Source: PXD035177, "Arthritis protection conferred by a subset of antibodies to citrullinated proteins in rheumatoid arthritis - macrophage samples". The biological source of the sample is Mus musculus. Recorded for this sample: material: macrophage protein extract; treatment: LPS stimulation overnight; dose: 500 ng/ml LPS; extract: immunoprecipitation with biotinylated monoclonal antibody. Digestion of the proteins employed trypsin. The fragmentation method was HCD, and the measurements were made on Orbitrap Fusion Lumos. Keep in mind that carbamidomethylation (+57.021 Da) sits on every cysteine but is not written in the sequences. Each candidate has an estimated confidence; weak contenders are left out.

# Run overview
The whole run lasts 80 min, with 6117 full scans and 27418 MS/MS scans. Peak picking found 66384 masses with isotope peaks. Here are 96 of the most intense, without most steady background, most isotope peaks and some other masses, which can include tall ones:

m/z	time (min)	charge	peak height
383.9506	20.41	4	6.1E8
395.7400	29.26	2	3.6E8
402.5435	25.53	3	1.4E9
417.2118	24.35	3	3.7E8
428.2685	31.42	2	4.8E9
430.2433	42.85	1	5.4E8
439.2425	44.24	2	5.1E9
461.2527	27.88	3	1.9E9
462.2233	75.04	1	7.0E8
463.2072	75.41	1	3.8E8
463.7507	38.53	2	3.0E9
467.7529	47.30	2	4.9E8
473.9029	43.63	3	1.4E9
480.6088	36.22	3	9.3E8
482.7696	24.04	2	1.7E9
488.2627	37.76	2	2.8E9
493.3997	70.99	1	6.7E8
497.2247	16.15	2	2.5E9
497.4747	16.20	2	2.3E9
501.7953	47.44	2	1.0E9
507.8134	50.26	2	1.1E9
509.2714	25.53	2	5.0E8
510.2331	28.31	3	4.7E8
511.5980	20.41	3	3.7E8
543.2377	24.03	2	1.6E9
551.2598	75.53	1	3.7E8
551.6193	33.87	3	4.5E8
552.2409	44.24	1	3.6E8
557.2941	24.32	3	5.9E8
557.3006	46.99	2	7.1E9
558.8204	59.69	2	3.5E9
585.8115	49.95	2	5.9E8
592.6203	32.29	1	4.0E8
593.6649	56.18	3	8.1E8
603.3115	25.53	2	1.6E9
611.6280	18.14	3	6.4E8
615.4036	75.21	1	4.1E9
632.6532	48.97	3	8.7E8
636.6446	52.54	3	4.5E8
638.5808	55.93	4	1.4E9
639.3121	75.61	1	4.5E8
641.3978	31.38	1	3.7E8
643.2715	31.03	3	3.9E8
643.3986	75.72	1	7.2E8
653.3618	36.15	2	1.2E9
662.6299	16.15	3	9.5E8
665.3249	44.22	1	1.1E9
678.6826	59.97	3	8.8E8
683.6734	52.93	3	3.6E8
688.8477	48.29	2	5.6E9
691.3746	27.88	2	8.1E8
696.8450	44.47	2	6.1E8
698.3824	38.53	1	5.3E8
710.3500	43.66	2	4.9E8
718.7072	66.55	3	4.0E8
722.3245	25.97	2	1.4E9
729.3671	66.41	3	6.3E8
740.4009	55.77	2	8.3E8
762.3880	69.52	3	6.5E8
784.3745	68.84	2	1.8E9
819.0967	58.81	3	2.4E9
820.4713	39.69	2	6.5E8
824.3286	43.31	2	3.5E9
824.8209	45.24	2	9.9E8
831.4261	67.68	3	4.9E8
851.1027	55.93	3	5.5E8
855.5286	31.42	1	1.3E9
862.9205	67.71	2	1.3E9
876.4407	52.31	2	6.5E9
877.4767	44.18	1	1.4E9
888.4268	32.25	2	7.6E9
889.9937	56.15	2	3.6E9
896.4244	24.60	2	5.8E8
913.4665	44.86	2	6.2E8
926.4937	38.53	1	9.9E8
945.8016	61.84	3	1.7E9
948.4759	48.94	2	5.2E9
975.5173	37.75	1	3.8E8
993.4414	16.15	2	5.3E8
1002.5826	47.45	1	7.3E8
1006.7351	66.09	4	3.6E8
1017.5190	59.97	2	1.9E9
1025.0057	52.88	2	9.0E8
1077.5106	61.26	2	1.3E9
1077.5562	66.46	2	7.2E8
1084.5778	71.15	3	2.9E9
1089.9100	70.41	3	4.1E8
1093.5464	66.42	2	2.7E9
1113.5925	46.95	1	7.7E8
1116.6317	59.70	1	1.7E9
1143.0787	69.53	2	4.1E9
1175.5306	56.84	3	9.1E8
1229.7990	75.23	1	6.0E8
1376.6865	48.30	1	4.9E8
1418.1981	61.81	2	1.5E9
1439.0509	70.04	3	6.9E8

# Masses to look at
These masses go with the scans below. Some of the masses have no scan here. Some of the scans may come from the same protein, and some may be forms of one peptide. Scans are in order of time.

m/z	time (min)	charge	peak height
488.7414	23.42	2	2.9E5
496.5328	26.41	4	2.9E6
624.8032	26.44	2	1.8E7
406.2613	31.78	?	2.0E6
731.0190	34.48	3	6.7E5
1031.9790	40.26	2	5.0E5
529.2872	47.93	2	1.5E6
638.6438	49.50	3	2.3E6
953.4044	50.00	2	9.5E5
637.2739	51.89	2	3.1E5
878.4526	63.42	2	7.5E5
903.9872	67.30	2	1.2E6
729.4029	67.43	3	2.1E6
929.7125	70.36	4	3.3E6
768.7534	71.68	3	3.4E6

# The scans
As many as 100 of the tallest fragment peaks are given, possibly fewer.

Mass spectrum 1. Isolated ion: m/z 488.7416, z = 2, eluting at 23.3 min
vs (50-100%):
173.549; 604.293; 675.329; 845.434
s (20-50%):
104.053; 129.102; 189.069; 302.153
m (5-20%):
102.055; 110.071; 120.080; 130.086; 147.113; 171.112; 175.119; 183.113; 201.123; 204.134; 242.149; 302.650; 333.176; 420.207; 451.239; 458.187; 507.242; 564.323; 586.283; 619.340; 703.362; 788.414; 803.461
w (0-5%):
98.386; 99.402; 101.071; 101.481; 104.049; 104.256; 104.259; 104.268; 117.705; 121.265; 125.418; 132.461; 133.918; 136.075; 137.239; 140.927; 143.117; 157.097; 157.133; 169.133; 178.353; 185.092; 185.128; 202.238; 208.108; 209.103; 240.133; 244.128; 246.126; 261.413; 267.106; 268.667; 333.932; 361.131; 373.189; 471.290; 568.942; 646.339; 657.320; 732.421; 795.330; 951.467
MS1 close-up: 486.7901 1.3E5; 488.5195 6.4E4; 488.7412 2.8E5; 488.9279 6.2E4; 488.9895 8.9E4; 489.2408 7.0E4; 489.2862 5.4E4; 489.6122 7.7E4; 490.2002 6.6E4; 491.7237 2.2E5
Assignments:
m/z 147.113: y1 +K
m/z 333.176: y3 +GE
m/z 420.207: y4 +S
m/z 507.242: y5 +S
m/z 604.293: y6 +P
m/z 302.650: y6++
m/z 675.329: y7 +A
m/z 788.414: y8 +L
m/z 845.434: y9 +G
m/z 189.069: b2 +MG
m/z 302.153: b3 +L
m/z 373.189: b4 +A
m/z 129.102: y1-H2O
m/z 130.086: y1-NH3
m/z 586.283: y6-H2O
m/z 657.320: y7-H2O
m/z 143.117: internal GL-CO
m/z 157.097: internal PS-CO
m/z 157.133: internal LA-CO
m/z 171.112: internal GL
m/z 185.092: internal PS
m/z 185.128: internal LA
m/z 242.149: internal GLA
m/z 458.187: internal PSSGE
m/z 102.055: imm(E)
m/z 104.053: imm(M)
Top hit: MGLAPSSGEK (99%)
From: E3 ubiquitin-protein ligase DTX3L (Dtx3l, Q3UIR3)

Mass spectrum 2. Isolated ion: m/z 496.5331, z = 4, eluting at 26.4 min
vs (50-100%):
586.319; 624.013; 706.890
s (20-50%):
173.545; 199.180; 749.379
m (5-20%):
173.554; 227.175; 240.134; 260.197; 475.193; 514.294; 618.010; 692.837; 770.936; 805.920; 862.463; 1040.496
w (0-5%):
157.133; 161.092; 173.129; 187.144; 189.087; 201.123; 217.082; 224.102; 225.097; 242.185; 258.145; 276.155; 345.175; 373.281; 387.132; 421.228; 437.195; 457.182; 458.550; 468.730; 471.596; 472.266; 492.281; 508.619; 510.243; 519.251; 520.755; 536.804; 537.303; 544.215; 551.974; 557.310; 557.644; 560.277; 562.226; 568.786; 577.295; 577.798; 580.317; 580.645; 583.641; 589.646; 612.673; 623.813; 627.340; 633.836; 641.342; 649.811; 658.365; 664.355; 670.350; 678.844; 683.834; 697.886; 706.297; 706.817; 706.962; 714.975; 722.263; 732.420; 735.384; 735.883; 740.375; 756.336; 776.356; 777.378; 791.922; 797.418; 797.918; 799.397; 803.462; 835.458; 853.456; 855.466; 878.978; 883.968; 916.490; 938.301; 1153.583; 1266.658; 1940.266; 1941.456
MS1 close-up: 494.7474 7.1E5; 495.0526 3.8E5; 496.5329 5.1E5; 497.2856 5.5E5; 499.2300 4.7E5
Assignments:
m/z 260.197: y2 +LK
m/z 373.281: y3 +I
m/z 187.144: y3++
m/z 916.490: y8
m/z 536.804: y9++ +R
m/z 658.365: y11++ +KD
m/z 706.890: y12++ +P
m/z 471.596: y12+++
m/z 770.936: y13++ +K
m/z 514.294: y13+++
m/z 835.458: y14++ +E
m/z 557.310: y14+++
m/z 878.978: y15++ +S
m/z 586.319: y15+++
m/z 624.013: y16+++ +L
m/z 227.175: b2 +LL
m/z 697.886: b12++
m/z 805.920: b14++ +SE
m/z 862.463: b15++ +I
m/z 242.185: y2-H2O
m/z 853.456: b15-H2O++
m/z 199.180: a2
m/z 492.281: parent-NH3++++
m/z 161.092: internal TS-CO
m/z 173.129: internal LS-CO
m/z 189.087: internal TS
m/z 201.123: internal LS
m/z 217.082: internal SE
m/z 240.134: internal EK-H2O
m/z 258.145: internal EK
m/z 345.175: internal SEK
m/z 537.303: y9++ iso1
m/z 557.644: y14+++ iso1
Top hit: LLSEKPKDRPETSEILK (99%)
From: Interferon-induced, double-stranded RNA-activated protein kinase (Eif2ak2, Q03963)
Another precursor seems to contribute: HSSYSCQVTHEGHTVEK (4+, m/z 497.22): b2 225.097, y2 276.155, b4 475.193, b5 562.226, y6 670.350, y7 799.397

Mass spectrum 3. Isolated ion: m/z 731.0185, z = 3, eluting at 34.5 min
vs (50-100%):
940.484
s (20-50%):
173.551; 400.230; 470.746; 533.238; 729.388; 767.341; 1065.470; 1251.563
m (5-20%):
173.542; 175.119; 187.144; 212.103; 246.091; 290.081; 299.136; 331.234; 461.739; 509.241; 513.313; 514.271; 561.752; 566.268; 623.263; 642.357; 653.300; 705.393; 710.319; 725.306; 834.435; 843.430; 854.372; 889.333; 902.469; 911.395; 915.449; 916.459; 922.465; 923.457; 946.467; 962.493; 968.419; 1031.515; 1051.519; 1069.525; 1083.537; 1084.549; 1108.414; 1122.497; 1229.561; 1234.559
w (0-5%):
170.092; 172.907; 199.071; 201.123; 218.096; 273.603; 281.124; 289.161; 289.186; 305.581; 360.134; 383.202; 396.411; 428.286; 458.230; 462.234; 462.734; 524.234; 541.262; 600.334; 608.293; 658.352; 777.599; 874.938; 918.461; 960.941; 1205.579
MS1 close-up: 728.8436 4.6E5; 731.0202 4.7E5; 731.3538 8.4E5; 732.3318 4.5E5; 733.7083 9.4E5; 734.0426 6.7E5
Assignments:
m/z 175.119: y1 +R
m/z 400.230: y3 +PQ
m/z 513.313: y4 +L
m/z 642.357: y5 +E
m/z 729.388: y6 +S
m/z 843.430: y7 +N
m/z 940.484: y8 +P
m/z 470.746: y8++
m/z 1069.525: y9 +E
m/z 1229.561: y10 +C
m/z 428.286: b4
m/z 705.393: b6 +NY
m/z 834.435: b7 +E
m/z 962.493: b8 +Q
m/z 1251.563: b10 +CE
m/z 383.202: y3-NH3
m/z 922.465: y8-H2O
m/z 923.457: y8-NH3
m/z 461.739: y8-H2O++
m/z 462.234: y8-NH3++
m/z 1051.519: y9-H2O
m/z 201.123: internal LS
m/z 212.103: internal PN
m/z 281.124: internal PNS-H2O
m/z 290.081: internal CE
m/z 299.136: internal PNS
m/z 541.262: internal PNSEL
m/z 462.734: y8-NH3++ iso1
Top hit: KLSVNYEQCEPNSELPQR (99%)
From: Interferon-induced, double-stranded RNA-activated protein kinase (Eif2ak2, Q03963)
Another precursor seems to contribute: NMGGPYGGGNYGPGGSGGSGGYGGR (3+, m/z 730.64): b2 246.091, y3 289.161, b4 360.134, y6 566.268, y7 653.300, y8 710.319, y9 767.341, y10 854.372, y11 911.395, y12 968.419, y13 1065.470, y14 1122.497

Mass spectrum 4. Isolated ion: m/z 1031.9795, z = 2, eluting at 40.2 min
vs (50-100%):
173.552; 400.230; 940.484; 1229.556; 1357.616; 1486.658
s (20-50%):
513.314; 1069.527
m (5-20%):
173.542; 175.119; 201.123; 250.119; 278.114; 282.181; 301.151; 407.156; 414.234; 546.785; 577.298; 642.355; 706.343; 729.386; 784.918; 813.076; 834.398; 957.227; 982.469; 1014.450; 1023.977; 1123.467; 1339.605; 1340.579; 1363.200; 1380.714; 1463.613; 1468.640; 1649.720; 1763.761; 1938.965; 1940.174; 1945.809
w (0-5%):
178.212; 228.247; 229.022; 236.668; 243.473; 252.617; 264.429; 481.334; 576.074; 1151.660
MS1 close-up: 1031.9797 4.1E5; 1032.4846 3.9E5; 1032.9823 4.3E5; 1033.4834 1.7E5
Against scan 3, the neutral mass is about 128.09 Da lighter. Shared peaks include scan 3's y1, y3, y4, y5, y6, y8, y9 and y10. Moved by the same mass: scan 3's b6 to 577.298 (b5 here), b7 to 706.343 (b6 here), b8 to 834.398 (b7 here), b10 to 1123.467 (b9 here).
Assignments:
m/z 175.119: y1 +R
m/z 400.230: y3 +PQ
m/z 513.314: y4 +L
m/z 642.355: y5 +E
m/z 729.386: y6 +S
m/z 940.484: y8 +PN
m/z 1069.527: y9 +E
m/z 1229.556: y10 +C
m/z 1357.616: y11 +Q
m/z 1486.658: y12 +E
m/z 1649.720: y13 +Y
m/z 1763.761: y14 +N
m/z 201.123: b2 +LS
m/z 414.234: b4 +VN
m/z 577.298: b5 +Y
m/z 706.343: b6 +E
m/z 834.398: b7 +Q
m/z 1123.467: b9 +CE
m/z 1339.605: y11-H2O
m/z 1340.579: y11-NH3
m/z 1468.640: y12-H2O
m/z 282.181: b3-H2O
m/z 250.119: internal NY-CO
m/z 278.114: internal NY
m/z 301.151: internal SVN
m/z 407.156: internal NYE
Top hit: LSVNYEQCEPNSELPQR (99%)
From: Interferon-induced, double-stranded RNA-activated protein kinase (Eif2ak2, Q03963)

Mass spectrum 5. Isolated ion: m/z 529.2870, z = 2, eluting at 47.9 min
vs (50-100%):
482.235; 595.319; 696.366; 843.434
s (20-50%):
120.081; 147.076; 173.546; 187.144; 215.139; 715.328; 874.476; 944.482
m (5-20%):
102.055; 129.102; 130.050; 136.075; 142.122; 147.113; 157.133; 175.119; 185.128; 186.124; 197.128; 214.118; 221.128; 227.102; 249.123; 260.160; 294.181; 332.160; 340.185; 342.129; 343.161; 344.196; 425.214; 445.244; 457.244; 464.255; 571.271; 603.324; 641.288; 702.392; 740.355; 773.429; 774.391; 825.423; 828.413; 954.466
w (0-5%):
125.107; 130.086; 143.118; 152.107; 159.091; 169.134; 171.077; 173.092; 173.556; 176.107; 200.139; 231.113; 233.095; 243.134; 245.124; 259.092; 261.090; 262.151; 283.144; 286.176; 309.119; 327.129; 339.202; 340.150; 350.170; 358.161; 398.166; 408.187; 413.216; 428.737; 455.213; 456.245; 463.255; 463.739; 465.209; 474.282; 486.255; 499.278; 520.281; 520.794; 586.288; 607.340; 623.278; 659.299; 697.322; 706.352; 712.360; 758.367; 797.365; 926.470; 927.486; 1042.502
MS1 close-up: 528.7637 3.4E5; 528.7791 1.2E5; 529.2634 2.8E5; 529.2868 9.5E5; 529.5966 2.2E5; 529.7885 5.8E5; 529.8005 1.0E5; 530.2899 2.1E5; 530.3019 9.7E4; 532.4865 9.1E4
Assignments:
m/z 175.119: y1 +R
m/z 262.151: y2 +S
m/z 425.214: y3 +Y
m/z 482.235: y4 +G
m/z 595.319: y5 +I
m/z 696.366: y6 +T
m/z 843.434: y7 +F
m/z 944.482: y8 +T
m/z 215.139: b2 +LT
m/z 463.255: b4 +FT
m/z 245.124: y2-NH3
m/z 408.187: y3-NH3
m/z 465.209: y4-NH3
m/z 825.423: y7-H2O
m/z 413.216: y7-H2O++
m/z 926.470: y8-H2O
m/z 463.739: y8-H2O++
m/z 197.128: b2-H2O
m/z 344.196: b3-H2O
m/z 445.244: b4-H2O
m/z 187.144: a2
m/z 520.281: parent-H2O++
m/z 221.128: internal TF-CO
m/z 231.113: internal TF-H2O
m/z 249.123: internal TF
m/z 332.160: internal TFT-H2O
m/z 350.170: internal TFT
m/z 120.081: imm(F)
m/z 136.075: imm(Y)
Top hit: LTFTIGYSR (99%)
From: E3 ubiquitin-protein ligase DTX3L (Dtx3l, Q3UIR3)
Another precursor seems to contribute: ESQAKDVIEEYFK (3+, m/z 529.26): y1 147.113, y2 294.181, y3 457.244, y4 586.288, b6 659.299, y5 715.328, b7 758.367, y6 828.413, y7 927.486, y8 1042.502

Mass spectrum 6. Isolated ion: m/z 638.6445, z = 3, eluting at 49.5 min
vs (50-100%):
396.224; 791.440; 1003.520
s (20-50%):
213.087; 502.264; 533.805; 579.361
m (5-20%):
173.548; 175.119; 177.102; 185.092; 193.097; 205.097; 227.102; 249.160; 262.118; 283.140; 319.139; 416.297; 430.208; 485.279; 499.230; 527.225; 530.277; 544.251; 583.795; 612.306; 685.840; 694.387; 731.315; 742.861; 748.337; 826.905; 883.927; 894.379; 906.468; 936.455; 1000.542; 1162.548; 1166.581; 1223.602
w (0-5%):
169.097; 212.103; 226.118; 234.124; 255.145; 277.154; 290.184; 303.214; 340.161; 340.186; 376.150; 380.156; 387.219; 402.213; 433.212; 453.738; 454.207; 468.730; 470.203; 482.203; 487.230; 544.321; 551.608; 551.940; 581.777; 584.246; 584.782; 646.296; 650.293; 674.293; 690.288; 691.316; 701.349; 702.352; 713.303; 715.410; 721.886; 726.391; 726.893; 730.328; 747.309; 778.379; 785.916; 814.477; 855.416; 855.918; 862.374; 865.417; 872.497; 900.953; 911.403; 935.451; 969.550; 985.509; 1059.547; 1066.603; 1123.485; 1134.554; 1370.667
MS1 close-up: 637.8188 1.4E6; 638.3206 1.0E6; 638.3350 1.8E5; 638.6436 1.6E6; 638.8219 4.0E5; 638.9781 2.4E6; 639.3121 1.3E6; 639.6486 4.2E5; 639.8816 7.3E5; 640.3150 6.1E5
Assignments:
m/z 175.119: y1 +R
m/z 303.214: y2 +K
m/z 416.297: y3 +L
m/z 579.361: y4 +Y
m/z 290.184: y4++
m/z 694.387: y5 +D
m/z 791.440: y6 +P
m/z 396.224: y6++
m/z 906.468: y7 +D
m/z 453.738: y7++
m/z 1003.520: y8 +P
m/z 502.264: y8++
m/z 1166.581: y9 +Y
m/z 583.795: y9++
m/z 1223.602: y10 +G
m/z 612.306: y10++
m/z 1370.667: y11 +F
m/z 685.840: y11++
m/z 742.861: y12++ +N
m/z 778.379: y13++ +A
m/z 826.905: y14++ +P
m/z 551.608: y14+++
m/z 855.416: y15++ +G
m/z 883.927: y16++ +G
m/z 205.097: b2 +FG
m/z 262.118: b3 +G
m/z 430.208: b5 +PA
m/z 544.251: b6 +N
m/z 691.316: b7 +F
m/z 748.337: b8 +G
m/z 911.403: b9 +Y
m/z 1123.485: b11 +PD
m/z 387.219: y6-H2O++
m/z 985.509: y8-H2O
m/z 527.225: b6-NH3
m/z 674.293: b7-NH3
m/z 730.328: b8-H2O
m/z 731.315: b8-NH3
m/z 894.379: b9-NH3
m/z 177.102: a2
m/z 234.124: a3
m/z 402.213: a5
m/z 169.097: internal PA
m/z 185.092: internal PD-CO
m/z 212.103: internal GGP
m/z 213.087: internal PD
m/z 226.118: internal GPA
m/z 249.160: internal YL-CO
m/z 277.154: internal YL
m/z 283.140: internal PAN
m/z 319.139: internal NFG
m/z 340.161: internal GPAN
m/z 376.150: internal YPD
m/z 482.203: internal NFGY
m/z 487.230: internal PANFG
m/z 650.293: internal PANFGY
m/z 551.940: y14+++ iso1
m/z 855.918: y15++ iso1
Top hit: FGGPANFGYPDPDYLKR (99%)
From: E3 ubiquitin-protein ligase DTX3L (Dtx3l, Q3UIR3)

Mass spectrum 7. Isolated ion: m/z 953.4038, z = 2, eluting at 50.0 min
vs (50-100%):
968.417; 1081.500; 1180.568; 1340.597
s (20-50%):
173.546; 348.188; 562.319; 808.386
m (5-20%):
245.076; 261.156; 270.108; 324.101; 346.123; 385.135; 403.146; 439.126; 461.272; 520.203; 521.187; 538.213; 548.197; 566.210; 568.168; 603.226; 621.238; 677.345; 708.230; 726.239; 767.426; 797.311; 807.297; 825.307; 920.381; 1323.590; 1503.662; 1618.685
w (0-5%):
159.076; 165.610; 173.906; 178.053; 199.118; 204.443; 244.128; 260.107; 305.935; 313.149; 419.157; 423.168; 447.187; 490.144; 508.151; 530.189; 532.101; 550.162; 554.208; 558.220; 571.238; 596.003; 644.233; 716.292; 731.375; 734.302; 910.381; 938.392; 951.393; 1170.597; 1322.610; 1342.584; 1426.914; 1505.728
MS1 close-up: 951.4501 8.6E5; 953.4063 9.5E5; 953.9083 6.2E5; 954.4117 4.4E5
Assignments:
m/z 261.156: y2 +NK
m/z 348.188: y3 +S
m/z 461.272: y4 +I
m/z 562.319: y5 +T
m/z 677.345: y6 +D
m/z 808.386: y7 +M
m/z 968.417: y8 +C
m/z 1081.500: y9 +I
m/z 1180.568: y10 +V
m/z 1340.597: y11 +C
m/z 1503.662: y12 +Y
m/z 1618.685: y13 +D
m/z 159.076: b2 +GT
m/z 403.146: b4 +ED
m/z 566.210: b5 +Y
m/z 726.239: b6 +C
m/z 825.307: b7 +V
m/z 938.392: b8 +I
m/z 244.128: y2-NH3
m/z 951.393: y8-NH3
m/z 270.108: b3-H2O
m/z 385.135: b4-H2O
m/z 548.197: b5-H2O
m/z 708.230: b6-H2O
m/z 807.297: b7-H2O
m/z 920.381: b8-H2O
m/z 538.213: a5
m/z 797.311: a7
m/z 245.076: internal ED
m/z 260.107: internal CV
m/z 324.101: internal YC
m/z 346.123: internal TED
m/z 423.168: internal YCV
m/z 439.126: internal DYC
m/z 508.151: internal CMDT
m/z 568.168: internal EDYC
Top hit: GTEDYCVICMDTISNK (99%)
From: E3 ubiquitin-protein ligase DTX3L (Dtx3l, Q3UIR3)

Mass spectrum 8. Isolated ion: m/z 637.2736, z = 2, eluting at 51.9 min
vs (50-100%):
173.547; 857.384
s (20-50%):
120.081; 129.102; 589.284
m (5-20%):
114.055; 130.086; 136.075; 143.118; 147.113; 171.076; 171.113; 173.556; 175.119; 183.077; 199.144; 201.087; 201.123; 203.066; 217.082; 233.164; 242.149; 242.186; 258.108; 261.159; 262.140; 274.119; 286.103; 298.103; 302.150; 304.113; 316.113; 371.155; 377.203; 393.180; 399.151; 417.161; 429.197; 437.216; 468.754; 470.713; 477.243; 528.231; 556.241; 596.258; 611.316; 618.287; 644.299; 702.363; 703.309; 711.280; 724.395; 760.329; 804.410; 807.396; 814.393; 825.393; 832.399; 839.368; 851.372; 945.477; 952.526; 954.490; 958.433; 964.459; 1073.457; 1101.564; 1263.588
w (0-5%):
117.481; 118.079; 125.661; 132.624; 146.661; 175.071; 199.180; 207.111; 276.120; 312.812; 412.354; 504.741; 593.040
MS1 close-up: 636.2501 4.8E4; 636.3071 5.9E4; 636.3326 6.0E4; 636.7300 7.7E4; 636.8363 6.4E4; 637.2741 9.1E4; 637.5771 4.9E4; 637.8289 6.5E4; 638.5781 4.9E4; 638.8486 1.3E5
Assignments:
m/z 147.113: y1 +K
m/z 262.140: y2 +D
m/z 393.180: y3 +M
m/z 556.241: y4 +Y
m/z 703.309: y5 +F
m/z 760.329: y6 +G
m/z 857.384: y7 +P
m/z 429.197: y7++
m/z 958.433: y8 +T
m/z 1073.457: y9 +D
m/z 114.055: b1 +[Acetyl]-A
m/z 201.087: b2 +S
m/z 316.113: b3 +D
m/z 417.161: b4 +T
m/z 129.102: y1-H2O
m/z 130.086: y1-NH3
m/z 839.368: y7-H2O
m/z 470.713: y8-H2O++
m/z 528.231: y9-H2O++
m/z 183.077: b2-H2O
m/z 298.103: b3-H2O
m/z 399.151: b4-H2O
m/z 286.103: internal SDT-H2O
m/z 302.150: internal PGF
m/z 304.113: internal SDT
m/z 371.155: internal DTPG
m/z 711.280: internal PGFYMD
m/z 120.081: imm(F)
m/z 136.075: imm(Y)
Top hit: [Acetyl]-ASDTPGFYMDK (99%)
From: Interferon-induced, double-stranded RNA-activated protein kinase (Eif2ak2, Q03963)
Another precursor seems to contribute: LFTFHADICTLPDTEK (3+, m/z 636.64): b2 261.159, y3 377.203, y5 589.284, y6 702.363, b7 832.399, b8 945.477

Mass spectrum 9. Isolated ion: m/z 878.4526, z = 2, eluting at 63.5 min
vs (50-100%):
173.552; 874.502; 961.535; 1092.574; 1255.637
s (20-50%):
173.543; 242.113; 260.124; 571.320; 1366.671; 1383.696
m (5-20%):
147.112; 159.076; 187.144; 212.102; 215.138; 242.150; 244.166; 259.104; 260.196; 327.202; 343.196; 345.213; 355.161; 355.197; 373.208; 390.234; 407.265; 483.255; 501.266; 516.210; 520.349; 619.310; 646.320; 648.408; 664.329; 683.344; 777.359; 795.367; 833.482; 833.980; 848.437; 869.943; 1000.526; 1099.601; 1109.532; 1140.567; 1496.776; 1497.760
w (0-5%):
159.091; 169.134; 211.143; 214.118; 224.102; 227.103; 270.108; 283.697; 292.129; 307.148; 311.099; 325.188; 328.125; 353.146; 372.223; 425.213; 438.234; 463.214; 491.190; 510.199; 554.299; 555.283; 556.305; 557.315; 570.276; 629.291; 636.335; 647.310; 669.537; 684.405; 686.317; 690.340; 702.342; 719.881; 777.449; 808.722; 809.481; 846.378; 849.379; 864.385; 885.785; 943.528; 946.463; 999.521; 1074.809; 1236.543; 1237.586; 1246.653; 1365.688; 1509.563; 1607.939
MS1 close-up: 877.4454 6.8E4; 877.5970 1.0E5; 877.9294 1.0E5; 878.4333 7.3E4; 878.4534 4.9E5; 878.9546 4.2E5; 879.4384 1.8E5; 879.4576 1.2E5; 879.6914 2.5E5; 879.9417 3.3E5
Assignments:
m/z 147.112: y1 +K
m/z 260.196: y2 +L
m/z 407.265: y3 +F
m/z 520.349: y4 +L
m/z 648.408: y5 +Q
m/z 777.449: y6 +E
m/z 874.502: y7 +P
m/z 961.535: y8 +S
m/z 1092.574: y9 +M
m/z 1255.637: y10 +Y
m/z 1383.696: y11 +Q
m/z 1496.776: y12 +L
m/z 159.076: b2 +TG
m/z 260.124: b3 +T
m/z 373.208: b4 +L
m/z 501.266: b5 +Q
m/z 664.329: b6 +Y
m/z 795.367: b7 +M
m/z 390.234: y3-NH3
m/z 943.528: y8-H2O
m/z 1365.688: y11-H2O
m/z 1366.671: y11-NH3
m/z 683.344: y11-H2O++
m/z 242.113: b3-H2O
m/z 355.197: b4-H2O
m/z 483.255: b5-H2O
m/z 646.320: b6-H2O
m/z 777.359: b7-H2O
m/z 864.385: b8-H2O
m/z 345.213: a4
m/z 636.335: a6
m/z 869.943: parent-NH3++
m/z 187.144: internal TL-CO
m/z 215.138: internal TL
m/z 227.103: internal PE
m/z 242.150: internal LQ
m/z 292.129: internal QY
m/z 325.188: internal TLQ-H2O
m/z 343.196: internal TLQ
m/z 355.161: internal PEQ
m/z 510.199: internal QYMS
Top hit: TGTLQYMSPEQLFLK (99%)
From: Interferon-induced, double-stranded RNA-activated protein kinase (Eif2ak2, Q03963)

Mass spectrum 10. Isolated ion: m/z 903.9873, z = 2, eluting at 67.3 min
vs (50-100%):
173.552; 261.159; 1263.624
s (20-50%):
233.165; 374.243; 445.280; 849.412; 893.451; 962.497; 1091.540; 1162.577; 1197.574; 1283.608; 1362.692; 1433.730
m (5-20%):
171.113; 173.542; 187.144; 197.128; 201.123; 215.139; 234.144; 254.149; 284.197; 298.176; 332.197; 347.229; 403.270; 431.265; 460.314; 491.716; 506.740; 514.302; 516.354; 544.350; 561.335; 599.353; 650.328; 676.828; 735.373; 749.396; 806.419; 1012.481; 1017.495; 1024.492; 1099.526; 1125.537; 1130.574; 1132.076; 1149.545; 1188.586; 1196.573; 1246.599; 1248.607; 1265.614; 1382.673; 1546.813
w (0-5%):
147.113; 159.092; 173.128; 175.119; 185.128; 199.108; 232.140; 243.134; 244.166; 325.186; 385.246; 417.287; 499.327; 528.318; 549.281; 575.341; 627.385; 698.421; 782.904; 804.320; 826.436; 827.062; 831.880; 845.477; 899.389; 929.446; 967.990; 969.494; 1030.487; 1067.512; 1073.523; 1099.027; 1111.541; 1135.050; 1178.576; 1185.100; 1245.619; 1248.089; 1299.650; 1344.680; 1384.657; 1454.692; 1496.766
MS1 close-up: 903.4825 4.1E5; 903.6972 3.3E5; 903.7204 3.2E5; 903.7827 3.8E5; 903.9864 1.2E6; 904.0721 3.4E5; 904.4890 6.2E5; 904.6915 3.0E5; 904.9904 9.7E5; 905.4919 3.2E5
Assignments:
m/z 147.113: y1 +K
m/z 234.144: y2 +S
m/z 347.229: y3 +L
m/z 460.314: y4 +L
m/z 575.341: y5 +D
m/z 735.373: y6 +C
m/z 849.412: y7 +N
m/z 962.497: y8 +L
m/z 1091.540: y9 +E
m/z 1162.577: y10 +A
m/z 1263.624: y11 +T
m/z 1362.692: y12 +V
m/z 1433.730: y13 +A
m/z 1546.813: y14 +L
m/z 261.159: b2 +IF
m/z 374.243: b3 +L
m/z 445.280: b4 +A
m/z 544.350: b5 +V
m/z 845.477: b8 +TAE
m/z 1073.523: y9-H2O
m/z 1245.619: y11-H2O
m/z 1246.599: y11-NH3
m/z 1344.680: y12-H2O
m/z 627.385: b6-H2O
m/z 698.421: b7-H2O
m/z 233.165: a2
m/z 417.287: a4
m/z 516.354: a5
m/z 171.113: internal AV
m/z 173.128: internal VT-CO
m/z 185.128: internal LA
m/z 201.123: internal VT
m/z 215.139: internal EL-CO
m/z 243.134: internal EL
m/z 284.197: internal LAV
m/z 332.197: internal FLA
m/z 385.246: internal LAVT
m/z 431.265: internal FLAV
Top hit: IFLAVTAELNCDLLSK (99%)
From: E3 ubiquitin-protein ligase DTX3L (Dtx3l, Q3UIR3)

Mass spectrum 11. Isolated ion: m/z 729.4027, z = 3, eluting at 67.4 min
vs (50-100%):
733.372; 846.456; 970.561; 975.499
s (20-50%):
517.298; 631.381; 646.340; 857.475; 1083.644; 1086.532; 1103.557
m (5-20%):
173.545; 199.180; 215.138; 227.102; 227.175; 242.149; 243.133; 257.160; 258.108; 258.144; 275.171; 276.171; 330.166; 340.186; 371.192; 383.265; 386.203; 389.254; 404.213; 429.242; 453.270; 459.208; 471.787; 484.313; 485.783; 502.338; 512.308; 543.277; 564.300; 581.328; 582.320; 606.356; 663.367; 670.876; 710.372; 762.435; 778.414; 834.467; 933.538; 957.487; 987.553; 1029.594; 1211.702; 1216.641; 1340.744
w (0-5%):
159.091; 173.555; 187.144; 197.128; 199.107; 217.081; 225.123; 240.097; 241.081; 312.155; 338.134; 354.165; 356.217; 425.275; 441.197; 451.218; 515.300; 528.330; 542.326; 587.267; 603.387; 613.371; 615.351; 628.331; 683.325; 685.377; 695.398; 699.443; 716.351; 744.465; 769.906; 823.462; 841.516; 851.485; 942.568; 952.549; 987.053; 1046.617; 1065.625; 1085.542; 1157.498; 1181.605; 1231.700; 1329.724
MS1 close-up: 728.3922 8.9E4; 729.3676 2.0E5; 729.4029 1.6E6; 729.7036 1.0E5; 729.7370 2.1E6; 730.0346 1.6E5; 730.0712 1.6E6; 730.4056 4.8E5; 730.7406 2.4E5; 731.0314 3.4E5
Assignments:
m/z 275.171: y2 +QK
m/z 404.213: y3 +E
m/z 517.298: y4 +I
m/z 646.340: y5 +E
m/z 733.372: y6 +S
m/z 846.456: y7 +I
m/z 975.499: y8 +E
m/z 1103.557: y9 +Q
m/z 1216.641: y10 +L
m/z 1329.724: y11 +L
m/z 778.414: y13++ +PE
m/z 276.171: b2 +FK
m/z 389.254: b3 +L
m/z 502.338: b4 +L
m/z 631.381: b5 +E
m/z 857.475: b7 +PE
m/z 429.242: b7++
m/z 970.561: b8 +L
m/z 485.783: b8++
m/z 1083.644: b9 +L
m/z 542.326: b9++
m/z 1211.702: b10 +Q
m/z 606.356: b10++
m/z 1340.744: b11 +E
m/z 670.876: b11++
m/z 257.160: y2-H2O
m/z 258.144: y2-NH3
m/z 386.203: y3-H2O
m/z 628.331: y5-H2O
m/z 716.351: y6-NH3
m/z 957.487: y8-H2O
m/z 1085.542: y9-H2O
m/z 1086.532: y9-NH3
m/z 543.277: y9-H2O++
m/z 769.906: y13-NH3++
m/z 613.371: b5-H2O
m/z 952.549: b8-H2O
m/z 1065.625: b9-H2O
m/z 603.387: a5
m/z 942.568: a8
m/z 199.107: internal EP-CO
m/z 199.180: internal LL-CO
m/z 215.138: internal LE-CO
m/z 217.081: internal SE
m/z 225.123: internal LE-H2O
m/z 227.102: internal EP
m/z 227.175: internal LL
m/z 240.097: internal QE-H2O
m/z 242.149: internal LQ
m/z 243.133: internal LE
m/z 258.108: internal QE
m/z 312.155: internal EIS-H2O
m/z 330.166: internal EIS
m/z 340.186: internal LEP
m/z 356.217: internal LLE
m/z 371.192: internal LQE
m/z 453.270: internal LLEP
m/z 459.208: internal EISE
m/z 484.313: internal KLLE
m/z 581.328: internal PELLQ
m/z 710.372: internal PELLQE
Top hit: FKLLEPELLQEISEIEQK (99%)
From: E3 ubiquitin-protein ligase DTX3L (Dtx3l, Q3UIR3)

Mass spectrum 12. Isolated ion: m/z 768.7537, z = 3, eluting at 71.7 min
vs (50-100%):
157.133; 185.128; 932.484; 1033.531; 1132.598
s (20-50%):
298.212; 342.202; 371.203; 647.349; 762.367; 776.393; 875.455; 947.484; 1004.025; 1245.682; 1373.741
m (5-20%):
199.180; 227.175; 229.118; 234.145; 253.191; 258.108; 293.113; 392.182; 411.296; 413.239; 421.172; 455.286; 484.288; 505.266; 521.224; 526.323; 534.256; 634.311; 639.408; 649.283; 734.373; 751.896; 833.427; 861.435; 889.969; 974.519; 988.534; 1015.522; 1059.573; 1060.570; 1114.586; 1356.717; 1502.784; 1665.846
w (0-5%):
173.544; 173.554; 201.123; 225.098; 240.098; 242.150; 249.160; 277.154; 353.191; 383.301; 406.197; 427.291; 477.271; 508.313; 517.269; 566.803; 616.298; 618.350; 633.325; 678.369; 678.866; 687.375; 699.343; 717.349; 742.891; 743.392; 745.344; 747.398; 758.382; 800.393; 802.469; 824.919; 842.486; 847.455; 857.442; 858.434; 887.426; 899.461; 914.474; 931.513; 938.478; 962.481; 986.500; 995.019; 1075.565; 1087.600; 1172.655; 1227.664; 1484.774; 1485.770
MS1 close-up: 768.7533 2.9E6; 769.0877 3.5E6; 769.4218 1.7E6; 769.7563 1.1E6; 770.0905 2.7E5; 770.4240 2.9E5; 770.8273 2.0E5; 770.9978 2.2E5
Assignments:
m/z 234.145: y2 +SK
m/z 371.203: y3 +H
m/z 484.288: y4 +I
m/z 647.349: y5 +Y
m/z 776.393: y6 +E
m/z 875.455: y7 +V
m/z 932.484: y8 +G
m/z 1033.531: y9 +T
m/z 517.269: y9++
m/z 1132.598: y10 +V
m/z 566.803: y10++
m/z 1245.682: y11 +I
m/z 1373.741: y12 +Q
m/z 687.375: y12++
m/z 1502.784: y13 +E
m/z 751.896: y13++
m/z 1665.846: y14 +Y
m/z 833.427: y14++
m/z 889.969: y15++ +L
m/z 947.484: y16++ +D
m/z 1004.025: y17++ +L
m/z 1060.570: y18++ +I
m/z 185.128: b2 +AL
m/z 298.212: b3 +I
m/z 411.296: b4 +L
m/z 526.323: b5 +D
m/z 639.408: b6 +L
m/z 802.469: b7 +Y
m/z 931.513: b8 +E
m/z 1059.573: b9 +Q
m/z 1172.655: b10 +I
m/z 353.191: y3-H2O
m/z 758.382: y6-H2O
m/z 858.434: y7-NH3
m/z 914.474: y8-H2O
m/z 1015.522: y9-H2O
m/z 1114.586: y10-H2O
m/z 1227.664: y11-H2O
m/z 1356.717: y12-NH3
m/z 678.369: y12-H2O++
m/z 678.866: y12-NH3++
m/z 1484.774: y13-H2O
m/z 1485.770: y13-NH3
m/z 742.891: y13-H2O++
m/z 824.919: y14-NH3++
m/z 938.478: y16-H2O++
m/z 995.019: y17-H2O++
m/z 508.313: b5-H2O
m/z 157.133: a2
m/z 383.301: a4
m/z 199.180: internal LI-CO
m/z 201.123: internal VT
m/z 225.098: internal HS
m/z 227.175: internal LI
m/z 229.118: internal LD
m/z 240.098: internal EQ-H2O
m/z 242.150: internal QI
m/z 249.160: internal LY-CO
m/z 258.108: internal EQ
m/z 277.154: internal LY
m/z 293.113: internal YE
m/z 342.202: internal ILD
m/z 392.182: internal DLY
m/z 406.197: internal LYE
m/z 421.172: internal YEQ
m/z 455.286: internal LILD
m/z 505.266: internal LDLY
m/z 521.224: internal DLYE
m/z 534.256: internal LYEQ
m/z 743.392: y13-H2O++ iso1
Top hit: ALILDLYEQIVTGVEYIHSK (99%)
From: Interferon-induced, double-stranded RNA-activated protein kinase (Eif2ak2, Q03963)

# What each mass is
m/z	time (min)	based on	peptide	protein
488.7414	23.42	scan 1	MGLAPSSGEK	Dtx3l
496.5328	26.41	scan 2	LLSEKPKDRPETSEILK	Eif2ak2
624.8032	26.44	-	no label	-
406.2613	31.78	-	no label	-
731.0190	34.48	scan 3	KLSVNYEQCEPNSELPQR	Eif2ak2
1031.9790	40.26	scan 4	LSVNYEQCEPNSELPQR	Eif2ak2
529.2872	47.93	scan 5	LTFTIGYSR	Dtx3l
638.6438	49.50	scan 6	FGGPANFGYPDPDYLKR	Dtx3l
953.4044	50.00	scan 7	GTEDYCVICMDTISNK	Dtx3l
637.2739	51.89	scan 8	[Acetyl]-ASDTPGFYMDK	Eif2ak2
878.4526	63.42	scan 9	TGTLQYMSPEQLFLK	Eif2ak2
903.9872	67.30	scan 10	IFLAVTAELNCDLLSK	Dtx3l
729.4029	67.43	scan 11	FKLLEPELLQEISEIEQK	Dtx3l
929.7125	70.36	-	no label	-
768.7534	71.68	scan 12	ALILDLYEQIVTGVEYIHSK	Eif2ak2

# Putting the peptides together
- Scans 1, 5, 6, 7, 10 and 11: 6 peptides of E3 ubiquitin-protein ligase DTX3L (Dtx3l, Q3UIR3). These scans cover residues 146-161, 389-406, 514-523, 564-579, 693-701 and 721-737 of its 748 residues.
- Scans 2, 3, 4, 8, 9 and 12: 6 peptides of Interferon-induced, double-stranded RNA-activated protein kinase (Eif2ak2, Q03963). These scans cover residues 2-12, 108-125, 351-370, 412-426 and 482-498 of its 515 residues.